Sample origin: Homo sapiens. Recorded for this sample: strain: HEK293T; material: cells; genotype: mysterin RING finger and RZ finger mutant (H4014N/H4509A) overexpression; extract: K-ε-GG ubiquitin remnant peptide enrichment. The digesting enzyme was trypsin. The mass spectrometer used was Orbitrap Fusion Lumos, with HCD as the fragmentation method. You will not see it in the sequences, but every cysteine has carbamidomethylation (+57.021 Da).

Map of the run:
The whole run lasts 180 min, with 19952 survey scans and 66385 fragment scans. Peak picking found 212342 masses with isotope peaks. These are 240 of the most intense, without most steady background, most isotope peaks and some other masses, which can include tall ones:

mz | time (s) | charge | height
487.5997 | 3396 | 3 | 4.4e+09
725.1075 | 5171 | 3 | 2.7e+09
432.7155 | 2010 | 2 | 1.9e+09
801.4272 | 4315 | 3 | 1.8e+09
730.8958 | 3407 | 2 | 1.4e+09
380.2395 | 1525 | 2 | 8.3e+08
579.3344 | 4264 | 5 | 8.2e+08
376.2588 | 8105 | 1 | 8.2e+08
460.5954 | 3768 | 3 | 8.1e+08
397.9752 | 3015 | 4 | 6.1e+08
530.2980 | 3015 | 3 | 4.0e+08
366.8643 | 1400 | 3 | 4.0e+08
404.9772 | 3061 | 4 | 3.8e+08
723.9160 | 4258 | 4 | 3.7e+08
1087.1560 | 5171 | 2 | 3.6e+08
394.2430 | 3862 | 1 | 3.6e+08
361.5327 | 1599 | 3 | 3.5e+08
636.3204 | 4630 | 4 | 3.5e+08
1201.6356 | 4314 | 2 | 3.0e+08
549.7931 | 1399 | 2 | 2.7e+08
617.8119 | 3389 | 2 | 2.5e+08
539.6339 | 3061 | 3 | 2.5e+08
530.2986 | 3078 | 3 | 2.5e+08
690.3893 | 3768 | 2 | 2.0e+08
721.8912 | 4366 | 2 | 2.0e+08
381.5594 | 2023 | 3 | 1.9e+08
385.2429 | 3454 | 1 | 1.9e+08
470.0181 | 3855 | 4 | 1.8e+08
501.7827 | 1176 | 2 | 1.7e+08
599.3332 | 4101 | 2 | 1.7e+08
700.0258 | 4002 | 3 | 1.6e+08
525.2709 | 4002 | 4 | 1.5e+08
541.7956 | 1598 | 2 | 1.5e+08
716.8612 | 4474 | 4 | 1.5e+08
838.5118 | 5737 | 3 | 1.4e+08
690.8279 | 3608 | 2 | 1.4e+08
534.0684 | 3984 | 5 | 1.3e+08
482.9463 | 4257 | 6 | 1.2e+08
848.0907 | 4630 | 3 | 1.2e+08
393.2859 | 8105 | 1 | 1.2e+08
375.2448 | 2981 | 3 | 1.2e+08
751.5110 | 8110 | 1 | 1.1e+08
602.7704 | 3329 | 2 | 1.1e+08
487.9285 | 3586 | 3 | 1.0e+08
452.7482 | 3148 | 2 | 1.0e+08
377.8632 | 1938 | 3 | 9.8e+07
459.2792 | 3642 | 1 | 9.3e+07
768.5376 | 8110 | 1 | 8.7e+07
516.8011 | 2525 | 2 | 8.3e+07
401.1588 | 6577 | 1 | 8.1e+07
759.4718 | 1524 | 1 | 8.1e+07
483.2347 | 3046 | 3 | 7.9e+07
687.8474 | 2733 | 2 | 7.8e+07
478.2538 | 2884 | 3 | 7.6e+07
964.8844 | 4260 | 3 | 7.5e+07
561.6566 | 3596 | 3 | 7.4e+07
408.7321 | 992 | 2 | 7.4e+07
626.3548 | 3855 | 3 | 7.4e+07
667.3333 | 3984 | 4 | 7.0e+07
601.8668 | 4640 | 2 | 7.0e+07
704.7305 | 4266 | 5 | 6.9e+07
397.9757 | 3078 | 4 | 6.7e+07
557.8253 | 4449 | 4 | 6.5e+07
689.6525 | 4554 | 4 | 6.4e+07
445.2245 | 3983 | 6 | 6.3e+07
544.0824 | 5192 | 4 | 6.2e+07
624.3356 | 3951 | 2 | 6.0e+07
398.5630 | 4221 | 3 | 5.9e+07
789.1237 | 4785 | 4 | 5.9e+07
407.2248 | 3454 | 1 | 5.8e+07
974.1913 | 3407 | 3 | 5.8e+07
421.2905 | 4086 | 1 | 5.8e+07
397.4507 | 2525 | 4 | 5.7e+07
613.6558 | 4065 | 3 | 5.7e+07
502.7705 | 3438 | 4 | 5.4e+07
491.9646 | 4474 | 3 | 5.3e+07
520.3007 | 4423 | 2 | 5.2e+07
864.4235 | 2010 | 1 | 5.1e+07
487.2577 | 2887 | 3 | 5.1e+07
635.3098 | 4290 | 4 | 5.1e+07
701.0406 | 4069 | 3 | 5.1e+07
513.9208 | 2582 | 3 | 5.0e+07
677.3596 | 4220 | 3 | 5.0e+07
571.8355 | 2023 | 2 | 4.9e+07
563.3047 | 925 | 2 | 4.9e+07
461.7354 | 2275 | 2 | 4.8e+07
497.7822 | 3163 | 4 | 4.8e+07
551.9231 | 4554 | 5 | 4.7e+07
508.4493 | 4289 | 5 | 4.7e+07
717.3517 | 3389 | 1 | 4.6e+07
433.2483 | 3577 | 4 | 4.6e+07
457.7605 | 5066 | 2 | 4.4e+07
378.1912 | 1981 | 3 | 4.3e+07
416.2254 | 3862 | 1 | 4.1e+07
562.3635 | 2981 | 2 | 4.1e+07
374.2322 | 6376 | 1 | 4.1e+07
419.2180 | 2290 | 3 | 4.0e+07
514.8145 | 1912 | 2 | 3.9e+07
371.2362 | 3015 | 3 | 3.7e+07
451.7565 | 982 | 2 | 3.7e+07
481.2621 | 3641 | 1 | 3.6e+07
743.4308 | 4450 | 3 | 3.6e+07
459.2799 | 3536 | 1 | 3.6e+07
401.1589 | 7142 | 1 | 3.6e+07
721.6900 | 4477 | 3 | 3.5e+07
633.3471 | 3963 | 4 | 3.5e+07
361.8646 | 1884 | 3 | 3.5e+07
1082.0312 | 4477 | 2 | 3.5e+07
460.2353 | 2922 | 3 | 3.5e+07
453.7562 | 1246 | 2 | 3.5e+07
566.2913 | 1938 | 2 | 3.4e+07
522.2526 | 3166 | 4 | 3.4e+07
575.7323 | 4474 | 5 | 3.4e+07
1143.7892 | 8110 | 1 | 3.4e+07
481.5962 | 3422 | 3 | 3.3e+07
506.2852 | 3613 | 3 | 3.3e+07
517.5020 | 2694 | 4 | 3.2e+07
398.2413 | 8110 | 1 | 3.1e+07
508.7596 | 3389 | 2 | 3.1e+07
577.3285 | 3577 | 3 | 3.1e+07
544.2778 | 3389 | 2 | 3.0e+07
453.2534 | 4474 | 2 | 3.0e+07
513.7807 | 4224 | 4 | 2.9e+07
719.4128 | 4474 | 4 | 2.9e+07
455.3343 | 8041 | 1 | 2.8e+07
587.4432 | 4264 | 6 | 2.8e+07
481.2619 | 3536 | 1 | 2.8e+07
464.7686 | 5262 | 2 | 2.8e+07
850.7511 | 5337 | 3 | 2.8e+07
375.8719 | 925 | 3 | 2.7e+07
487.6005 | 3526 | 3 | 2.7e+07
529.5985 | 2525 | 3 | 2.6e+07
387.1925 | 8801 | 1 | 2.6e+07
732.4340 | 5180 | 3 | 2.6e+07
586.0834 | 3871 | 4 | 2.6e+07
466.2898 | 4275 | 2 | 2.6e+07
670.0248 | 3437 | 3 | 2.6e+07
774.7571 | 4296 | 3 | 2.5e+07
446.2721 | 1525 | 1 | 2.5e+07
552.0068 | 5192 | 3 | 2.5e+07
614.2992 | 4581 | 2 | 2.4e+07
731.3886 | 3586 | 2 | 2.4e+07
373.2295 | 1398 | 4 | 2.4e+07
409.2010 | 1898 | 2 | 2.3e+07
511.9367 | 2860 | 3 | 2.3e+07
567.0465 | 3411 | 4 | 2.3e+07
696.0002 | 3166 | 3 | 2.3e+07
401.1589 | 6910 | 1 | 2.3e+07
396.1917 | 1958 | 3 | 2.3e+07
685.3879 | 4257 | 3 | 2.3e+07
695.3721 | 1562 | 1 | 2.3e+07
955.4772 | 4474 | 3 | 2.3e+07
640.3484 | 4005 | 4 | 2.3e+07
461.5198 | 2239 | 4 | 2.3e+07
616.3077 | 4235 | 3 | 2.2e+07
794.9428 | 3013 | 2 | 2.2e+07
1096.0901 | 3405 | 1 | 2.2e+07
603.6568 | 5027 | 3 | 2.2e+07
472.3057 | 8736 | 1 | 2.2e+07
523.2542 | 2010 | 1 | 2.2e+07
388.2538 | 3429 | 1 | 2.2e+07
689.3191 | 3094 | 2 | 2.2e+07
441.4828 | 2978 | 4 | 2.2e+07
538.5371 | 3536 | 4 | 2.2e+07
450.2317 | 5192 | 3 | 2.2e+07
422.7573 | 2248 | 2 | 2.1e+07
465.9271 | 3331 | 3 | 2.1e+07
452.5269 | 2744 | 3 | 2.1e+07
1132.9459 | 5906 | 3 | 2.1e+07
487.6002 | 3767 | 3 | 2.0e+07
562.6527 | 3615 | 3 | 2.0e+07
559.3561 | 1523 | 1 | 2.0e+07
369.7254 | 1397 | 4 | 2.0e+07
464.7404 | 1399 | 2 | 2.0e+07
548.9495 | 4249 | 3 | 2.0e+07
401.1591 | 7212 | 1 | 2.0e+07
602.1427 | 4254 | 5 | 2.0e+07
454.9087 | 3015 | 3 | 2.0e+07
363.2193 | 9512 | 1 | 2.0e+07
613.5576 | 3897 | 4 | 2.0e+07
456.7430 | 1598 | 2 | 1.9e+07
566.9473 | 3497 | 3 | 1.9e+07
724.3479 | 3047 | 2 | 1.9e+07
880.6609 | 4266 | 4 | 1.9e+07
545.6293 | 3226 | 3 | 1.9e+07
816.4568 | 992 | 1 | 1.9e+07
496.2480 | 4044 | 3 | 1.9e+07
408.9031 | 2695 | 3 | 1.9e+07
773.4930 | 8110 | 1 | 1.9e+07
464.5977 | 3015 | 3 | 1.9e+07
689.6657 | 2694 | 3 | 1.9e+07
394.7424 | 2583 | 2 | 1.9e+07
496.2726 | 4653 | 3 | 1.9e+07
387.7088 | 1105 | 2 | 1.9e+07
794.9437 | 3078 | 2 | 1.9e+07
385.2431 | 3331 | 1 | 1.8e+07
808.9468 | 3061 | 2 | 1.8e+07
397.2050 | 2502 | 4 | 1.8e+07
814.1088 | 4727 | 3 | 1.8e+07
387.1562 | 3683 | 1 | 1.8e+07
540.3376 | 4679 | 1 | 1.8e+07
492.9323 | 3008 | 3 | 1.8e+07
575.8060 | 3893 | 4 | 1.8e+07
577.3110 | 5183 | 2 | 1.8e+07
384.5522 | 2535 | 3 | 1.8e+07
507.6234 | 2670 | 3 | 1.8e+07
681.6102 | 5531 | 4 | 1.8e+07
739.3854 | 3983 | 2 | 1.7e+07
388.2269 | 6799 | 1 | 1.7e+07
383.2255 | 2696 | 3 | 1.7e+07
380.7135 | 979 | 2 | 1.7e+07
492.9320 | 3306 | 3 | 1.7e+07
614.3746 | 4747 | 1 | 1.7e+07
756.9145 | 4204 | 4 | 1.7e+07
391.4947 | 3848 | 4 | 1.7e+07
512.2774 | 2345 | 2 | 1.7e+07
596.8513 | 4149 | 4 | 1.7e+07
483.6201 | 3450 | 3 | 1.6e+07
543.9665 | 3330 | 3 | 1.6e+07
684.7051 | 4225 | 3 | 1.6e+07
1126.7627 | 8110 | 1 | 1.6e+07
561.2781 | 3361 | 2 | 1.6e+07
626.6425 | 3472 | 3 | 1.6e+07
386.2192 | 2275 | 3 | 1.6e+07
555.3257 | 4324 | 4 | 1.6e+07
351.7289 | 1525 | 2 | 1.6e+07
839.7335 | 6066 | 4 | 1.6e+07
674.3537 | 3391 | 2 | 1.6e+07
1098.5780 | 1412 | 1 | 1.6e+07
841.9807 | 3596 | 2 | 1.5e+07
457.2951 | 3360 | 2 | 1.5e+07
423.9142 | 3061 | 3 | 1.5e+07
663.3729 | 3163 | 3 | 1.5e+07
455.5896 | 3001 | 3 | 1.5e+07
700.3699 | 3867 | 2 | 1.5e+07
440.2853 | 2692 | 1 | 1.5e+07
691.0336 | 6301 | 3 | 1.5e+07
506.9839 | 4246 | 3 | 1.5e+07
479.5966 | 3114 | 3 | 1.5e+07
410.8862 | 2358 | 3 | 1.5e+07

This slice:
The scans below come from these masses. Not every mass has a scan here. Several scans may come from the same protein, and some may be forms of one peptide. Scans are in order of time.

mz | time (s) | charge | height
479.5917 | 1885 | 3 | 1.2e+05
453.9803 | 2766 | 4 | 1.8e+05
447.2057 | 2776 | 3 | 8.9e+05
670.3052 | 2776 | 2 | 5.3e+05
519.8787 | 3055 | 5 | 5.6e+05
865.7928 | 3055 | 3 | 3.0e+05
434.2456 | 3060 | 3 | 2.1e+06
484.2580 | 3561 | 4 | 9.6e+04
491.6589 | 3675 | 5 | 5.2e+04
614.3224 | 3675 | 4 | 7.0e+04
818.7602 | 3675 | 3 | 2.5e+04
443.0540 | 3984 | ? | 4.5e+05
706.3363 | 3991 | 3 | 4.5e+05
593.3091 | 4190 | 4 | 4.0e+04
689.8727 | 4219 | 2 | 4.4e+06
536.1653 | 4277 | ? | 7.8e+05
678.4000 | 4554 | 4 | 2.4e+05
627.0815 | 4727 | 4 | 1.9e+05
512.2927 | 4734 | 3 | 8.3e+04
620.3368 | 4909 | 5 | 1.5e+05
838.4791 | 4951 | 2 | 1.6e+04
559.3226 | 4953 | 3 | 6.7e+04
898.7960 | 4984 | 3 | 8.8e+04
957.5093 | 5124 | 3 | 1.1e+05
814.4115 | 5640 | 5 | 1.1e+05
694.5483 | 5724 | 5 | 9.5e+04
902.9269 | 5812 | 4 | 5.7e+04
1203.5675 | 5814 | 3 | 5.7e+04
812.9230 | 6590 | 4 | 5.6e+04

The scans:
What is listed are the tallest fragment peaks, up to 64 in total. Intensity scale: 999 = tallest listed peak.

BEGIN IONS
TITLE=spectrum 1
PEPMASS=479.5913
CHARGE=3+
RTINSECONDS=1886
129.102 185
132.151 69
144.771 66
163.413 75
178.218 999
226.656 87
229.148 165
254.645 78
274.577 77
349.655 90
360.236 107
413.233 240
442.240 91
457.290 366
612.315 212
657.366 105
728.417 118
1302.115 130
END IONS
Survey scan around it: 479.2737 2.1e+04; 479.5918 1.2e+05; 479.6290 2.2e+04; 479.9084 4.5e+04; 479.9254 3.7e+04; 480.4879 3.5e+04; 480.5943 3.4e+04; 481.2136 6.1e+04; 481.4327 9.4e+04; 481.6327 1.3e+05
Marked peaks:
mz,ion
360.236,y(3)
457.290,y(4)
229.148,y(4)^2
657.366,y(6)
728.417,y(7)
413.233,y(8)^2
612.315,b(6)
Best hit: SGPK(+114.04)GAPAAEPGKR
Assignment confidence: high, 90%
From: Isoform 4 of Inhibitor of nuclear factor kappa-B kinase-interacting protein (IKBIP, Q70UQ0-4) (or a close relative)

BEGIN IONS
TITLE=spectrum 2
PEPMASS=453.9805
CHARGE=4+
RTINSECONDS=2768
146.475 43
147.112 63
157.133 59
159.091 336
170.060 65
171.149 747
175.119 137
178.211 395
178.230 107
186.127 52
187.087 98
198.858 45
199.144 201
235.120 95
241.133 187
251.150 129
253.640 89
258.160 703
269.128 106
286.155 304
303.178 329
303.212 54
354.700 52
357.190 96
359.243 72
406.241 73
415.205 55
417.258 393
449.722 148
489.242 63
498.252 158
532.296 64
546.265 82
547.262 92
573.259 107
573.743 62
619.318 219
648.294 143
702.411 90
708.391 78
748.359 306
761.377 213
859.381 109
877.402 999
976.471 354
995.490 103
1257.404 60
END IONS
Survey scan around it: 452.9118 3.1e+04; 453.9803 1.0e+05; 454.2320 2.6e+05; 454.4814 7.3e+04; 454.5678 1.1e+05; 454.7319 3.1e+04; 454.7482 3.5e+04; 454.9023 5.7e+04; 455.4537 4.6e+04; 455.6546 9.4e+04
Marked peaks:
mz,ion
175.119,y(1)
303.178,y(2)
648.294,y(5)
761.377,y(6)
449.722,y(7)^2
995.490,y(8)
498.252,y(8)^2
357.190,b(3)
286.155,y(2)-17
489.242,y(8)-18^2
546.265,y(9)-18^2
Best hit: GGK(+114.04)YAINPHLTEDQR
Assignment confidence: very high, 99%
From: RNA-binding protein NOB1 (NOB1, Q9ULX3)

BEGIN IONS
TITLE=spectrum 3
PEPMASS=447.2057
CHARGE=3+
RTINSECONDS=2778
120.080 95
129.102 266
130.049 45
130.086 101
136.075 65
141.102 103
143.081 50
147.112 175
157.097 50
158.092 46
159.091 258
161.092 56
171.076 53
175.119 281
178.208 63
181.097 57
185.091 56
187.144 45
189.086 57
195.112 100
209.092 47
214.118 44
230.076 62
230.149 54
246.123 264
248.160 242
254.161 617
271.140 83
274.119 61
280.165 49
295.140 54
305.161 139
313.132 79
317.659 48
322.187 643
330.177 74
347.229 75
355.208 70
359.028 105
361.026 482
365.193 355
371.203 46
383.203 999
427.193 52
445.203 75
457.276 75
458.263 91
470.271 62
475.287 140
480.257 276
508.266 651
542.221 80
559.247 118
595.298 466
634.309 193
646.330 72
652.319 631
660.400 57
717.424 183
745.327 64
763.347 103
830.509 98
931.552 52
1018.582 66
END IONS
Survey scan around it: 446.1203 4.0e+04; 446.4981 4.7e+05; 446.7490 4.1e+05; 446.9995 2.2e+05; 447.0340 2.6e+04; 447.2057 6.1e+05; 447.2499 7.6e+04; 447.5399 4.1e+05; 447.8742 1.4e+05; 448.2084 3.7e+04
Marked peaks:
mz,ion
175.119,y(1)
322.187,y(2)
508.266,y(3)
595.298,y(4)
652.319,y(5)
330.177,b(2)
445.203,b(3)
559.247,b(4)
158.092,y(1)-17
305.161,y(2)-17
246.123,y(3)-17^2
634.309,y(5)-18
317.659,y(5)-18^2
763.347,y(6)-18
427.193,b(3)-18
542.221,b(4)-17
230.076,int(DN)
274.119,int(SW)
120.080,imm F
159.091,imm W
Best hit: SK(+114.04)DNEGSWFR
Assignment confidence: very high, 99%
From: Protein NipSnap homolog 1 (NIPSNAP1, Q9BPW8)

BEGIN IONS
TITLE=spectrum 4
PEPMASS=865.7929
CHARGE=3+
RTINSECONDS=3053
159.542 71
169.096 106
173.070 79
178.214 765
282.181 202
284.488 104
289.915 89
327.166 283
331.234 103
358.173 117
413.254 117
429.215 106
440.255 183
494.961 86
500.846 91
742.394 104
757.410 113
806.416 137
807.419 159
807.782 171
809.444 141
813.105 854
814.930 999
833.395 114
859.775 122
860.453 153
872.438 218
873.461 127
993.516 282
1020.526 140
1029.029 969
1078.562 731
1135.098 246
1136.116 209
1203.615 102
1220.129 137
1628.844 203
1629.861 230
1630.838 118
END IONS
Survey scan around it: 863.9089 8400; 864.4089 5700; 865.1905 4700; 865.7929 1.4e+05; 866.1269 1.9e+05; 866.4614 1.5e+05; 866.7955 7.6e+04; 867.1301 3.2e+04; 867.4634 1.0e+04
Marked peaks:
mz,ion
331.234,y(3)
833.395,y(7)
1203.615,y(10)
1628.844,y(15)
814.930,y(15)^2
872.438,y(16)^2
993.516,y(17)^2
1029.029,y(18)^2
1078.562,y(19)^2
1135.098,y(20)^2
813.105,y(22)^3
327.166,b(4)
440.255,b(5)
757.410,y(14)-18^2
806.416,y(15)-17^2
1020.526,y(18)-17^2
809.444,b(16)-17^2
859.775,p-18^3
169.096,int(PA)
282.181,int(PAL)
358.173,int(K(+114.04)D)
1629.861,y(15)+i
Best hit: ASPALVAK(+114.04)DPGTVANKKEEEDLAK
Assignment confidence: high, 90%
From: Signal transducing adapter molecule 1 (STAM, Q92783)

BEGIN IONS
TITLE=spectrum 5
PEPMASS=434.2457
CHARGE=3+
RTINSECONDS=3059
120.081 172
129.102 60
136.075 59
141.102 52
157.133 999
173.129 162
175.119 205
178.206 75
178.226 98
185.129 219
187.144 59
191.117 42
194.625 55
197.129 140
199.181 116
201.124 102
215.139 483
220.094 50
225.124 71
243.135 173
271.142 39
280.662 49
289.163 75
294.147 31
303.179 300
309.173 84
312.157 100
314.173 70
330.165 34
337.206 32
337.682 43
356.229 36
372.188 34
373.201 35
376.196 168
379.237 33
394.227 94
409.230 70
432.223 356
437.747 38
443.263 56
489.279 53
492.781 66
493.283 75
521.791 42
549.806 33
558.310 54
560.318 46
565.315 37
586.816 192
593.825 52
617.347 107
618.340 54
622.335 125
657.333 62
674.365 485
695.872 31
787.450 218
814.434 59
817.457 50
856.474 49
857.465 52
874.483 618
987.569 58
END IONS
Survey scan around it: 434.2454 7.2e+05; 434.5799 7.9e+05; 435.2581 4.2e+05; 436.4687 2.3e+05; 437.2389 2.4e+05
Marked peaks:
mz,ion
175.119,y(1)
303.179,y(2)
432.223,y(3)
674.365,y(4)
337.682,y(4)^2
787.450,y(5)
394.227,y(5)^2
874.483,y(6)
437.747,y(6)^2
987.569,y(7)
185.129,b(2)
314.173,b(3)
657.333,y(4)-17
856.474,y(6)-18
857.465,y(6)-17
549.806,y(8)-18^2
157.133,a(2)
173.129,int(LS-28)
201.124,int(LS)
215.139,int(IE-28)
225.124,int(IE-18)
243.135,int(IE)
356.229,int(LK(+114.04))
372.188,int(K(+114.04)E)
443.263,int(SLK(+114.04))
Best hit: AIELSLK(+114.04)EQR
Assignment confidence: very high, 99%
From: Signal transducing adapter molecule 1 (STAM, Q92783)

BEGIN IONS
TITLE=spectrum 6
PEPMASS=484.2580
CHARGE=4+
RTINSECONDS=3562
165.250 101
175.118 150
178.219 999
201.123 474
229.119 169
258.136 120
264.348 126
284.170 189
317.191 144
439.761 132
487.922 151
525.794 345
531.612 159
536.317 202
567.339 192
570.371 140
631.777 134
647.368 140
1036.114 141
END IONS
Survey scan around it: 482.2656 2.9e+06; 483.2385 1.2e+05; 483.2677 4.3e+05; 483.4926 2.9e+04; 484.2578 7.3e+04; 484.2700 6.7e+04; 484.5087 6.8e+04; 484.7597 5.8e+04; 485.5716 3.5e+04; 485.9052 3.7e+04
Marked peaks:
mz,ion
175.118,y(1)
317.191,y(3)
567.339,y(5)
284.170,y(5)^2
439.761,y(8)^2
525.794,y(10)^2
531.612,y(14)^3
229.119,b(2)
201.123,a(2)
Best hit: LDIGNEK(+114.04)GDTPLHIAAR
Assignment confidence: high, 90%
From: Ankyrin repeat domain-containing protein 27 (ANKRD27, Q96NW4)

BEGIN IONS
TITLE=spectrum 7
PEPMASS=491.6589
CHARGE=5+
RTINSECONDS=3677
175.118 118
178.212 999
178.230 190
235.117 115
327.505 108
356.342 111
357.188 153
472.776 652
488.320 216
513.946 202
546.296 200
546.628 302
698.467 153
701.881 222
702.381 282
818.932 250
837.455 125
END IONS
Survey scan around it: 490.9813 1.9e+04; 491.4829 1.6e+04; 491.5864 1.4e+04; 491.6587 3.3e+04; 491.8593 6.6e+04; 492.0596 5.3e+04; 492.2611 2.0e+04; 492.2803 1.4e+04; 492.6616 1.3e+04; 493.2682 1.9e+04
Compared with scan 2, this peptide measures about 641.37 Da heavier. Recurring here: that scan's b(3) and y(1). Moved by the same mass, divided by the ion's charge: that scan's y(8)^2 to 818.932 (y(13)^2 here).
Marked peaks:
mz,ion
175.118,y(1)
472.776,y(7)^2
701.881,y(11)^2
513.946,y(12)^3
818.932,y(13)^2
546.296,y(13)^3
357.188,b(3)
546.628,y(13)^3+i
702.381,y(11)^2+i
Best hit: GGK(+114.04)YAINPHLTEDQRFPQLR
Assignment confidence: high, 90%
From: RNA-binding protein NOB1 (NOB1, Q9ULX3)

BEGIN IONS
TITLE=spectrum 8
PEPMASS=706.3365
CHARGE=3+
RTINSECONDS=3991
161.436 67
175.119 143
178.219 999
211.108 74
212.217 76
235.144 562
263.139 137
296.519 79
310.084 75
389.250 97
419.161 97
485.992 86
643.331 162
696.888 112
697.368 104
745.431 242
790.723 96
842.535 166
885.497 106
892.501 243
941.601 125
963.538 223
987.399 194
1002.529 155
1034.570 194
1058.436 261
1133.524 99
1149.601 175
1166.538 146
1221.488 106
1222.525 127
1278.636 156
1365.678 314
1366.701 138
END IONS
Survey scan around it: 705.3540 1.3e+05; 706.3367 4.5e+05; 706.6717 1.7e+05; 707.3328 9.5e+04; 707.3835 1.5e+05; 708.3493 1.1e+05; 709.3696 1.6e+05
Marked peaks:
mz,ion
175.119,y(1)
389.250,y(3)
745.431,y(5)
892.501,y(6)
963.538,y(7)
1034.570,y(8)
1149.601,y(9)
1278.636,y(10)
1365.678,y(11)
263.139,b(2)
235.144,a(2)
419.161,int(GTME)
Best hit: YVGTMEASEDAAFNK(+114.04)ITR
Assignment confidence: very high, 99%
From: Ankyrin repeat domain-containing protein 27 (ANKRD27, Q96NW4)

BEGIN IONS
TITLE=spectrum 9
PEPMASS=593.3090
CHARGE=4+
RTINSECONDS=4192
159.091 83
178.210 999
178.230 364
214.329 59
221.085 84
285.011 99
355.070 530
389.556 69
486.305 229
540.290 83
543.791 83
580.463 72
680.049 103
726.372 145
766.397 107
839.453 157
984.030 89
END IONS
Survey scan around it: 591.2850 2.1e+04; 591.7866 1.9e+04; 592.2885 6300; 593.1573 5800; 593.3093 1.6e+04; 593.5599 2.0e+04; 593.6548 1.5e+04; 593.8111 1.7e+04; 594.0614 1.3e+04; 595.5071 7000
Marked peaks:
mz,ion
540.290,y(4)
726.372,y(5)
839.453,y(6)
984.030,y(17)^2
680.049,y(18)^3
766.397,b(15)^2
159.091,imm W
Best hit: CTAASASPLHTHLALLWEVHR
Assignment confidence: high, 90%
From: Prostaglandin F2 receptor negative regulator (PTGFRN, Q9P2B2)

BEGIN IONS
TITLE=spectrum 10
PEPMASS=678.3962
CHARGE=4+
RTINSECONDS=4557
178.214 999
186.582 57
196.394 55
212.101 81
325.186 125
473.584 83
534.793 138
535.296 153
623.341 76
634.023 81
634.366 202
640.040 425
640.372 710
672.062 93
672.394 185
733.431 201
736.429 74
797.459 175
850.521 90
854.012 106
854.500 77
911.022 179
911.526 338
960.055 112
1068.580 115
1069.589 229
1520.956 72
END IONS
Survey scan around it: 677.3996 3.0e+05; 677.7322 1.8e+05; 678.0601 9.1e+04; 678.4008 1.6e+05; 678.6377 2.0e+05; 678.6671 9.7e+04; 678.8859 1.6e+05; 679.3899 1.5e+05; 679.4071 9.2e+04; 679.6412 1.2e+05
Marked peaks: none
Best hit: not identified

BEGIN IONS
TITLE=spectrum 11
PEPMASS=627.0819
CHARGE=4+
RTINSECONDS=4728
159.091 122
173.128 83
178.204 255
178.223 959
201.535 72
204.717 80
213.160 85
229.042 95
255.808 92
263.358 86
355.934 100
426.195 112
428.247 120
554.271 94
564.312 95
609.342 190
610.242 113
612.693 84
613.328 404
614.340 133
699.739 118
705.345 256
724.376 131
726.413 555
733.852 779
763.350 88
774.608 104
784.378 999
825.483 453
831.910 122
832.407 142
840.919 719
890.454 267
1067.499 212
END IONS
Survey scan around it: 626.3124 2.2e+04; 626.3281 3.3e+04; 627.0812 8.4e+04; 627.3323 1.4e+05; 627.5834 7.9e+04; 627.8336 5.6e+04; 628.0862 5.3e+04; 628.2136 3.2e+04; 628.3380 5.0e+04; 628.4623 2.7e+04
Marked peaks:
mz,ion
1067.499,y(10)
705.345,y(12)^2
733.852,y(13)^2
784.378,y(14)^2
840.919,y(15)^2
890.454,y(16)^2
613.328,b(5)
726.413,b(6)
825.483,b(7)
831.910,y(15)-18^2
832.407,y(15)-17^2
213.160,int(VI)
159.091,imm W
Best hit: K(+114.04)GDVVIVLTGWRPGSGFTNTMR
Assignment confidence: high, 90%
From: Pyruvate kinase PKM (PKM, P14618)

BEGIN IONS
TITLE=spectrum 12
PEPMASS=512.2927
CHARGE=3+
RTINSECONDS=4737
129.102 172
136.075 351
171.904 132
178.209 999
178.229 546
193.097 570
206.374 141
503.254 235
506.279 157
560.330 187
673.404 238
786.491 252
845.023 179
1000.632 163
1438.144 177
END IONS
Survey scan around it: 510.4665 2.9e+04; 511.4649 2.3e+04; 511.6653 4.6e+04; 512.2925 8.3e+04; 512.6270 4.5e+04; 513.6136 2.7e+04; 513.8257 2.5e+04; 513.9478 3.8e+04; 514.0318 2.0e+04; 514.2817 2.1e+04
Marked peaks:
mz,ion
560.330,y(4)
673.404,y(5)
786.491,y(6)
1000.632,y(8)
129.102,y(1)-18
193.097,a(2)
506.279,p-18^3
136.075,imm Y
Best hit: GYQSVTLLLLHYK
Assignment confidence: high, 90%
From: Ankyrin repeat domain-containing protein 27 (ANKRD27, Q96NW4)

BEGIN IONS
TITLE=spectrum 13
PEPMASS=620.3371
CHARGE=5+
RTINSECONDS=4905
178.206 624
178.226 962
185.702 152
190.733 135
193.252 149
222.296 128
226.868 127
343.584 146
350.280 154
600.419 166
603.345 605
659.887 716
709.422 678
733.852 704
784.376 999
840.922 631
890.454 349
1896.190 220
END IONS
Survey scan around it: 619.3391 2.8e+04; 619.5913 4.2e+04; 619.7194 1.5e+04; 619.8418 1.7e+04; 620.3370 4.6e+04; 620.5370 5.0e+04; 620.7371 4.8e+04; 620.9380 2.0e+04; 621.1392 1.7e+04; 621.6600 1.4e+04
Relative to scan 11, the neutral mass is about 592.35 Da heavier. Shared peaks include scan 11's y(13)^2, y(14)^2, y(15)^2 and y(16)^2.
Marked peaks:
mz,ion
733.852,y(13)^2
784.376,y(14)^2
840.922,y(15)^2
890.454,y(16)^2
603.345,b(11)^2
659.887,b(12)^2
709.422,b(13)^2
Best hit: ARGFFKKGDVVIVLTGWRPGSGFTNTMR
Assignment confidence: low, 60%
From: Pyruvate kinase PKM (PKM, P14618), if the peptide is right

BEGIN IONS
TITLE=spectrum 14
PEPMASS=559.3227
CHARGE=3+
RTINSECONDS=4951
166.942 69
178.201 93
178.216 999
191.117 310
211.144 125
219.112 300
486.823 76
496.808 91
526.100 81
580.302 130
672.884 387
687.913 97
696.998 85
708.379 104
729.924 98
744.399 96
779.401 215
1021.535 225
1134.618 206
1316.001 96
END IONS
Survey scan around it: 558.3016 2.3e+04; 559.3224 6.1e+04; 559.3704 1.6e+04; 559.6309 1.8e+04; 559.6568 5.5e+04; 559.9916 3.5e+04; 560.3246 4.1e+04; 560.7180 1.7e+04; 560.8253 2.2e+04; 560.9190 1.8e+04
Marked peaks:
mz,ion
580.302,y(4)
708.379,y(5)
779.401,y(6)
1021.535,y(7)
1134.618,y(8)
672.884,y(10)^2
219.112,b(2)
191.117,a(2)
211.144,int(LP)
Best hit: AFLPLLK(+114.04)AQEYIR
Assignment confidence: very high, 99%
From: Protein RRP5 homolog (PDCD11, Q14690)

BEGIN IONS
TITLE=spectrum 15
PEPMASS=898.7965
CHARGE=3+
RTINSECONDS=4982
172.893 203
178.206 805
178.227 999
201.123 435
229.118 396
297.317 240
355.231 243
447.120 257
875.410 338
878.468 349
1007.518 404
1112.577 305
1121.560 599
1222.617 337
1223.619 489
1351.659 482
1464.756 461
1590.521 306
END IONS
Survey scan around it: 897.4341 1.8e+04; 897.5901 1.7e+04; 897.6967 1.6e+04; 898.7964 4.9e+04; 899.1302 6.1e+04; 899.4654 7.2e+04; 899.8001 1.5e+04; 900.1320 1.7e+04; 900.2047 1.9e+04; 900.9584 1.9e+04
Marked peaks:
mz,ion
878.468,y(7)
1007.518,y(8)
1121.560,y(9)
1222.617,y(10)
1351.659,y(11)
1464.756,y(12)
1112.577,y(17)^2
229.118,b(2)
875.410,b(7)
201.123,a(2)
1223.619,y(10)+i
Best hit: VENQYQLLK(+114.04)LETNEFQQLQSK
Assignment confidence: high, 90%
From: Isoform 4 of Inhibitor of nuclear factor kappa-B kinase-interacting protein (IKBIP, Q70UQ0-4) (or a close relative)

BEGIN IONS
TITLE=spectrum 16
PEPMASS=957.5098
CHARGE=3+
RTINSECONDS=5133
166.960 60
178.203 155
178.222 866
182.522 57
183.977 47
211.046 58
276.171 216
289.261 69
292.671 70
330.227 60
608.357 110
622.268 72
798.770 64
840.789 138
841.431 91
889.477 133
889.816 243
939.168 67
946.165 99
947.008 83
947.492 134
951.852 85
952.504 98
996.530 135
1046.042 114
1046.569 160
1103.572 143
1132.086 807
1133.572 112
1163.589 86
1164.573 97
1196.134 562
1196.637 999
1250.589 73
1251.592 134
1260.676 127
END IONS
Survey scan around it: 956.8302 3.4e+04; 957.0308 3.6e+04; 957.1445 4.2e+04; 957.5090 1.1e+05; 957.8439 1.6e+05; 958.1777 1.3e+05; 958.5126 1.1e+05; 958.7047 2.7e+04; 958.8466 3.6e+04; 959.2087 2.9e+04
Marked peaks:
mz,ion
996.530,y(18)^2
1103.572,y(20)^2
1132.086,y(21)^2
1196.134,y(22)^2
889.477,y(24)^3
608.357,b(5)
889.816,y(24)^3+i
1196.637,y(22)^2+i
Best hit: GFFKKGDVVIVLTGWRPGSGFTNTMR
Assignment confidence: low, 60%
From: Pyruvate kinase PKM (PKM, P14618), if the peptide is right

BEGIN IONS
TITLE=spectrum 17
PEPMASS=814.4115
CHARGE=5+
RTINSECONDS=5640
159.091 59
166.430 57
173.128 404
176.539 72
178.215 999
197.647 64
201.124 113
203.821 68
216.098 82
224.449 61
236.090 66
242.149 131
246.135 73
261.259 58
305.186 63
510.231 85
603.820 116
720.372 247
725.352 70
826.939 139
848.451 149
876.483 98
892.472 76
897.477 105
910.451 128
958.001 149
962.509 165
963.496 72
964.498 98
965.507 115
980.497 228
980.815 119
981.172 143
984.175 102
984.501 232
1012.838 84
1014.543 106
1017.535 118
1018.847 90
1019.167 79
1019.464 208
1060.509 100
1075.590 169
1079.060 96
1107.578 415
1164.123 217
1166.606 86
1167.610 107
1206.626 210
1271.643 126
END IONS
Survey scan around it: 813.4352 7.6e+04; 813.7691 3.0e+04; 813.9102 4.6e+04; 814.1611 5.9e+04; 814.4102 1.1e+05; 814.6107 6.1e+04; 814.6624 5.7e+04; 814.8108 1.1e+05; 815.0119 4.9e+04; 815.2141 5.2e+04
Marked peaks:
mz,ion
980.497,y(8)
1166.606,y(9)
826.939,y(13)^2
876.483,y(14)^2
958.001,y(15)^2
1014.543,y(16)^2
1079.060,y(17)^2
1107.578,y(18)^2
1164.123,y(19)^2
1271.643,y(21)^2
984.175,y(25)^3
1019.464,b(8)
510.231,b(8)^2
962.509,y(8)-18
963.496,y(8)-17
159.091,imm W
1167.610,y(9)+i
Best hit: YRQENQEAVGGFFSQIGELYVVHHLWAYKDLQSR
Assignment confidence: high, 90%
From: Protein NipSnap homolog 1 (NIPSNAP1, Q9BPW8)

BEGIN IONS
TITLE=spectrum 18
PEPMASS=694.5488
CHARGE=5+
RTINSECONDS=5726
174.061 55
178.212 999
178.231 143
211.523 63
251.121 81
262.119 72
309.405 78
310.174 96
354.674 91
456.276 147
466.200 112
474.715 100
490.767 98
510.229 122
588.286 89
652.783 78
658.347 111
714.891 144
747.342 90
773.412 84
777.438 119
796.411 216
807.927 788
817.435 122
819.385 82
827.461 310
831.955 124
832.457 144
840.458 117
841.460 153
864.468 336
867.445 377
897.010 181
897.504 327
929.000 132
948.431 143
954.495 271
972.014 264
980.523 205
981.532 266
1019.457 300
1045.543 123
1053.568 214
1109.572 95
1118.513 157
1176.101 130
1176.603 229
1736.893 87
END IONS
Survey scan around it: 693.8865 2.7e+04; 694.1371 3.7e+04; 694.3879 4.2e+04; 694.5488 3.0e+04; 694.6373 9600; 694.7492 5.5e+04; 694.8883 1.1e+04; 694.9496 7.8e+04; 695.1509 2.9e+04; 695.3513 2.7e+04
Against scan 17, this peptide measures about 599.31 Da lighter. Recurring here: scan 17's b(8) and b(8)^2. Shifted by that mass, divided by the ion's charge: scan 17's y(15)^2 to 658.347 (y(10)^2 here), y(16)^2 to 714.891 (y(11)^2 here), y(18)^2 to 807.927 (y(13)^2 here), y(19)^2 to 864.468 (y(14)^2 here).
Marked peaks:
mz,ion
310.174,y(2)
817.435,y(6)
954.495,y(7)
1053.568,y(8)
658.347,y(10)^2
714.891,y(11)^2
807.927,y(13)^2
864.468,y(14)^2
972.014,y(16)^2
1045.543,y(17)^2
1176.101,y(20)^2
819.385,b(6)
948.431,b(7)
474.715,b(7)^2
1019.457,b(8)
510.229,b(8)^2
1118.513,b(9)
588.286,b(10)^2
466.200,b(7)-17^2
262.119,int(GGF)
1176.603,y(20)^2+i
Best hit: YRQENQEAVGGFFSQIGELYVVHHLWAYK
Assignment confidence: very high, 99%
From: Protein NipSnap homolog 1 (NIPSNAP1, Q9BPW8)
Likely interfering peptide: RWLPAGDALLQM(+15.99)ITIHLPSPVTAQK/4 at m/z 693.89, with b(3) 456.276, b(7) 796.411, y(8) 827.461, b(8) 867.445

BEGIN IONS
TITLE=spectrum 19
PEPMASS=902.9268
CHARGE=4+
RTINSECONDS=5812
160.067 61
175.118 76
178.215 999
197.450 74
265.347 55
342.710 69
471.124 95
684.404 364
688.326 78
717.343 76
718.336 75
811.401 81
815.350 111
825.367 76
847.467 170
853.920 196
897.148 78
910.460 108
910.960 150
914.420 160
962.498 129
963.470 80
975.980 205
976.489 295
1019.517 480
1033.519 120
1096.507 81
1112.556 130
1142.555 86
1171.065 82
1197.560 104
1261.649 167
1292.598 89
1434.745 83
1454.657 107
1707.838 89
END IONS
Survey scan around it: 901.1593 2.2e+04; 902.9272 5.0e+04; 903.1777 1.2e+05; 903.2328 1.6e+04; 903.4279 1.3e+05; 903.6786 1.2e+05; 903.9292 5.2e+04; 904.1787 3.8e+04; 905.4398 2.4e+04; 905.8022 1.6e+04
Marked peaks:
mz,ion
175.118,y(1)
684.404,y(6)
342.710,y(6)^2
847.467,y(7)
962.498,y(8)
1019.517,y(9)
1261.649,y(10)
853.920,y(15)^2
910.460,y(16)^2
975.980,y(17)^2
1112.556,y(19)^2
815.350,b(9)
914.420,b(10)
1454.657,b(28)-17^2
910.960,y(16)^2+i
976.489,y(17)^2+i
Best hit: AEGSDVANAVLDGADCIMLSGETAK(+114.04)GDYPLEAVR
Assignment confidence: high, 90%
From: Pyruvate kinase PKM (PKM, P14618)

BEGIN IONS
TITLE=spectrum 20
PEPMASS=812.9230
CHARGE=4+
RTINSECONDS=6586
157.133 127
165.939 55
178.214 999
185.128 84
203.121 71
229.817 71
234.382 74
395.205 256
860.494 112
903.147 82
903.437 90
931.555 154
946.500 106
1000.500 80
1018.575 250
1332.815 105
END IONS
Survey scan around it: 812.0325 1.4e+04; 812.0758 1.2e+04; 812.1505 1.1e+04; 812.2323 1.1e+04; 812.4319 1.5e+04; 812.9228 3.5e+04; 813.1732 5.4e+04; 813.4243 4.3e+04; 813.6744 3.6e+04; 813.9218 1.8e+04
Marked peaks:
mz,ion
860.494,y(6)
931.555,y(7)
1018.575,y(8)
185.128,b(2)
157.133,a(2)
Best hit: ALMVEWTDEFKNDPQLSLISAMIK(+114.04)NLK
Assignment confidence: low, 55%
From: Signal transducing adapter molecule 1 (STAM, Q92783), if the peptide is right

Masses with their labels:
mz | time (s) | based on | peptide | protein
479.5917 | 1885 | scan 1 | SGPK(+114.04)GAPAAEPGKR | IKBIP (or a close relative)
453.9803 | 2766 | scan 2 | GGK(+114.04)YAINPHLTEDQR | NOB1
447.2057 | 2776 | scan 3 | SK(+114.04)DNEGSWFR | NIPSNAP1
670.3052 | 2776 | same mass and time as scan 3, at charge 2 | SK(+114.04)DNEGSWFR | NIPSNAP1
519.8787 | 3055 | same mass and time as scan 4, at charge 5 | ASPALVAK(+114.04)DPGTVANKKEEEDLAK | STAM
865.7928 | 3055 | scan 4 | ASPALVAK(+114.04)DPGTVANKKEEEDLAK | STAM
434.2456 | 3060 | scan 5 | AIELSLK(+114.04)EQR | STAM
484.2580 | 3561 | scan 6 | LDIGNEK(+114.04)GDTPLHIAAR | ANKRD27
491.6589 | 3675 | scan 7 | GGK(+114.04)YAINPHLTEDQRFPQLR | NOB1
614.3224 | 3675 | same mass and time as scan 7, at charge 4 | GGK(+114.04)YAINPHLTEDQRFPQLR | NOB1
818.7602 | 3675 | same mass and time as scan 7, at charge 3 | GGK(+114.04)YAINPHLTEDQRFPQLR | NOB1
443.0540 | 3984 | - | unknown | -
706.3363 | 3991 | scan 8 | YVGTMEASEDAAFNK(+114.04)ITR | ANKRD27
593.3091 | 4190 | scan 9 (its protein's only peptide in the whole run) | CTAASASPLHTHLALLWEVHR | PTGFRN (rests on one peptide)
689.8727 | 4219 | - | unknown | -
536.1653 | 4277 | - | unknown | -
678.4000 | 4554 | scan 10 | unknown | -
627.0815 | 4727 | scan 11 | K(+114.04)GDVVIVLTGWRPGSGFTNTMR | PKM
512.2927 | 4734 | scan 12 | GYQSVTLLLLHYK | ANKRD27
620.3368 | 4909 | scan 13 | ARGFFKKGDVVIVLTGWRPGSGFTNTMR (uncertain) | PKM, if the peptide is right
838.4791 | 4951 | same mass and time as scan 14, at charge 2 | AFLPLLK(+114.04)AQEYIR | PDCD11
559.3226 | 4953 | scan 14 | AFLPLLK(+114.04)AQEYIR | PDCD11
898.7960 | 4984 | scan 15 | VENQYQLLK(+114.04)LETNEFQQLQSK | IKBIP (or a close relative)
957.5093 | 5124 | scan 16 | GFFKKGDVVIVLTGWRPGSGFTNTMR (uncertain) | PKM, if the peptide is right
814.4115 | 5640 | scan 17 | YRQENQEAVGGFFSQIGELYVVHHLWAYKDLQSR | NIPSNAP1
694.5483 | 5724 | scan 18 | YRQENQEAVGGFFSQIGELYVVHHLWAYK | NIPSNAP1
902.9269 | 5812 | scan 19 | AEGSDVANAVLDGADCIMLSGETAK(+114.04)GDYPLEAVR | PKM
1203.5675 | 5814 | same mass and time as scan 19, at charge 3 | AEGSDVANAVLDGADCIMLSGETAK(+114.04)GDYPLEAVR | PKM
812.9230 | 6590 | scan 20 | ALMVEWTDEFKNDPQLSLISAMIK(+114.04)NLK (uncertain) | STAM, if the peptide is right

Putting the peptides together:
- Scans 1 and 15: 2 peptides of Isoform 4 of Inhibitor of nuclear factor kappa-B kinase-interacting protein (IKBIP, Q70UQ0-4). These scans cover residues 10-23 and 72-92 of its 377 residues. Each could also come from a close relative.
- Scans 2 and 7: 2 peptides of RNA-binding protein NOB1 (NOB1, Q9ULX3). These scans cover residues 331-350 of its 412 residues.
- Scans 3, 17 and 18: 3 peptides of Protein NipSnap homolog 1 (NIPSNAP1, Q9BPW8). These scans cover residues 36-45 and 210-243 of its 284 residues.
- Scans 4 and 5: 2 peptides of Signal transducing adapter molecule 1 (STAM, Q92783). These scans cover residues 155-188 of its 540 residues. Scan 20 may belong here too.
- Scans 6, 8 and 12: 3 peptides of Ankyrin repeat domain-containing protein 27 (ANKRD27, Q96NW4). These scans cover residues 227-244, 507-519 and 558-574 of its 1050 residues.
- Scans 11 and 19: 2 peptides of Pyruvate kinase PKM (PKM, P14618). These scans cover residues 343-376 and 505-526 of its 531 residues. Scans 13 and 16 may belong here too.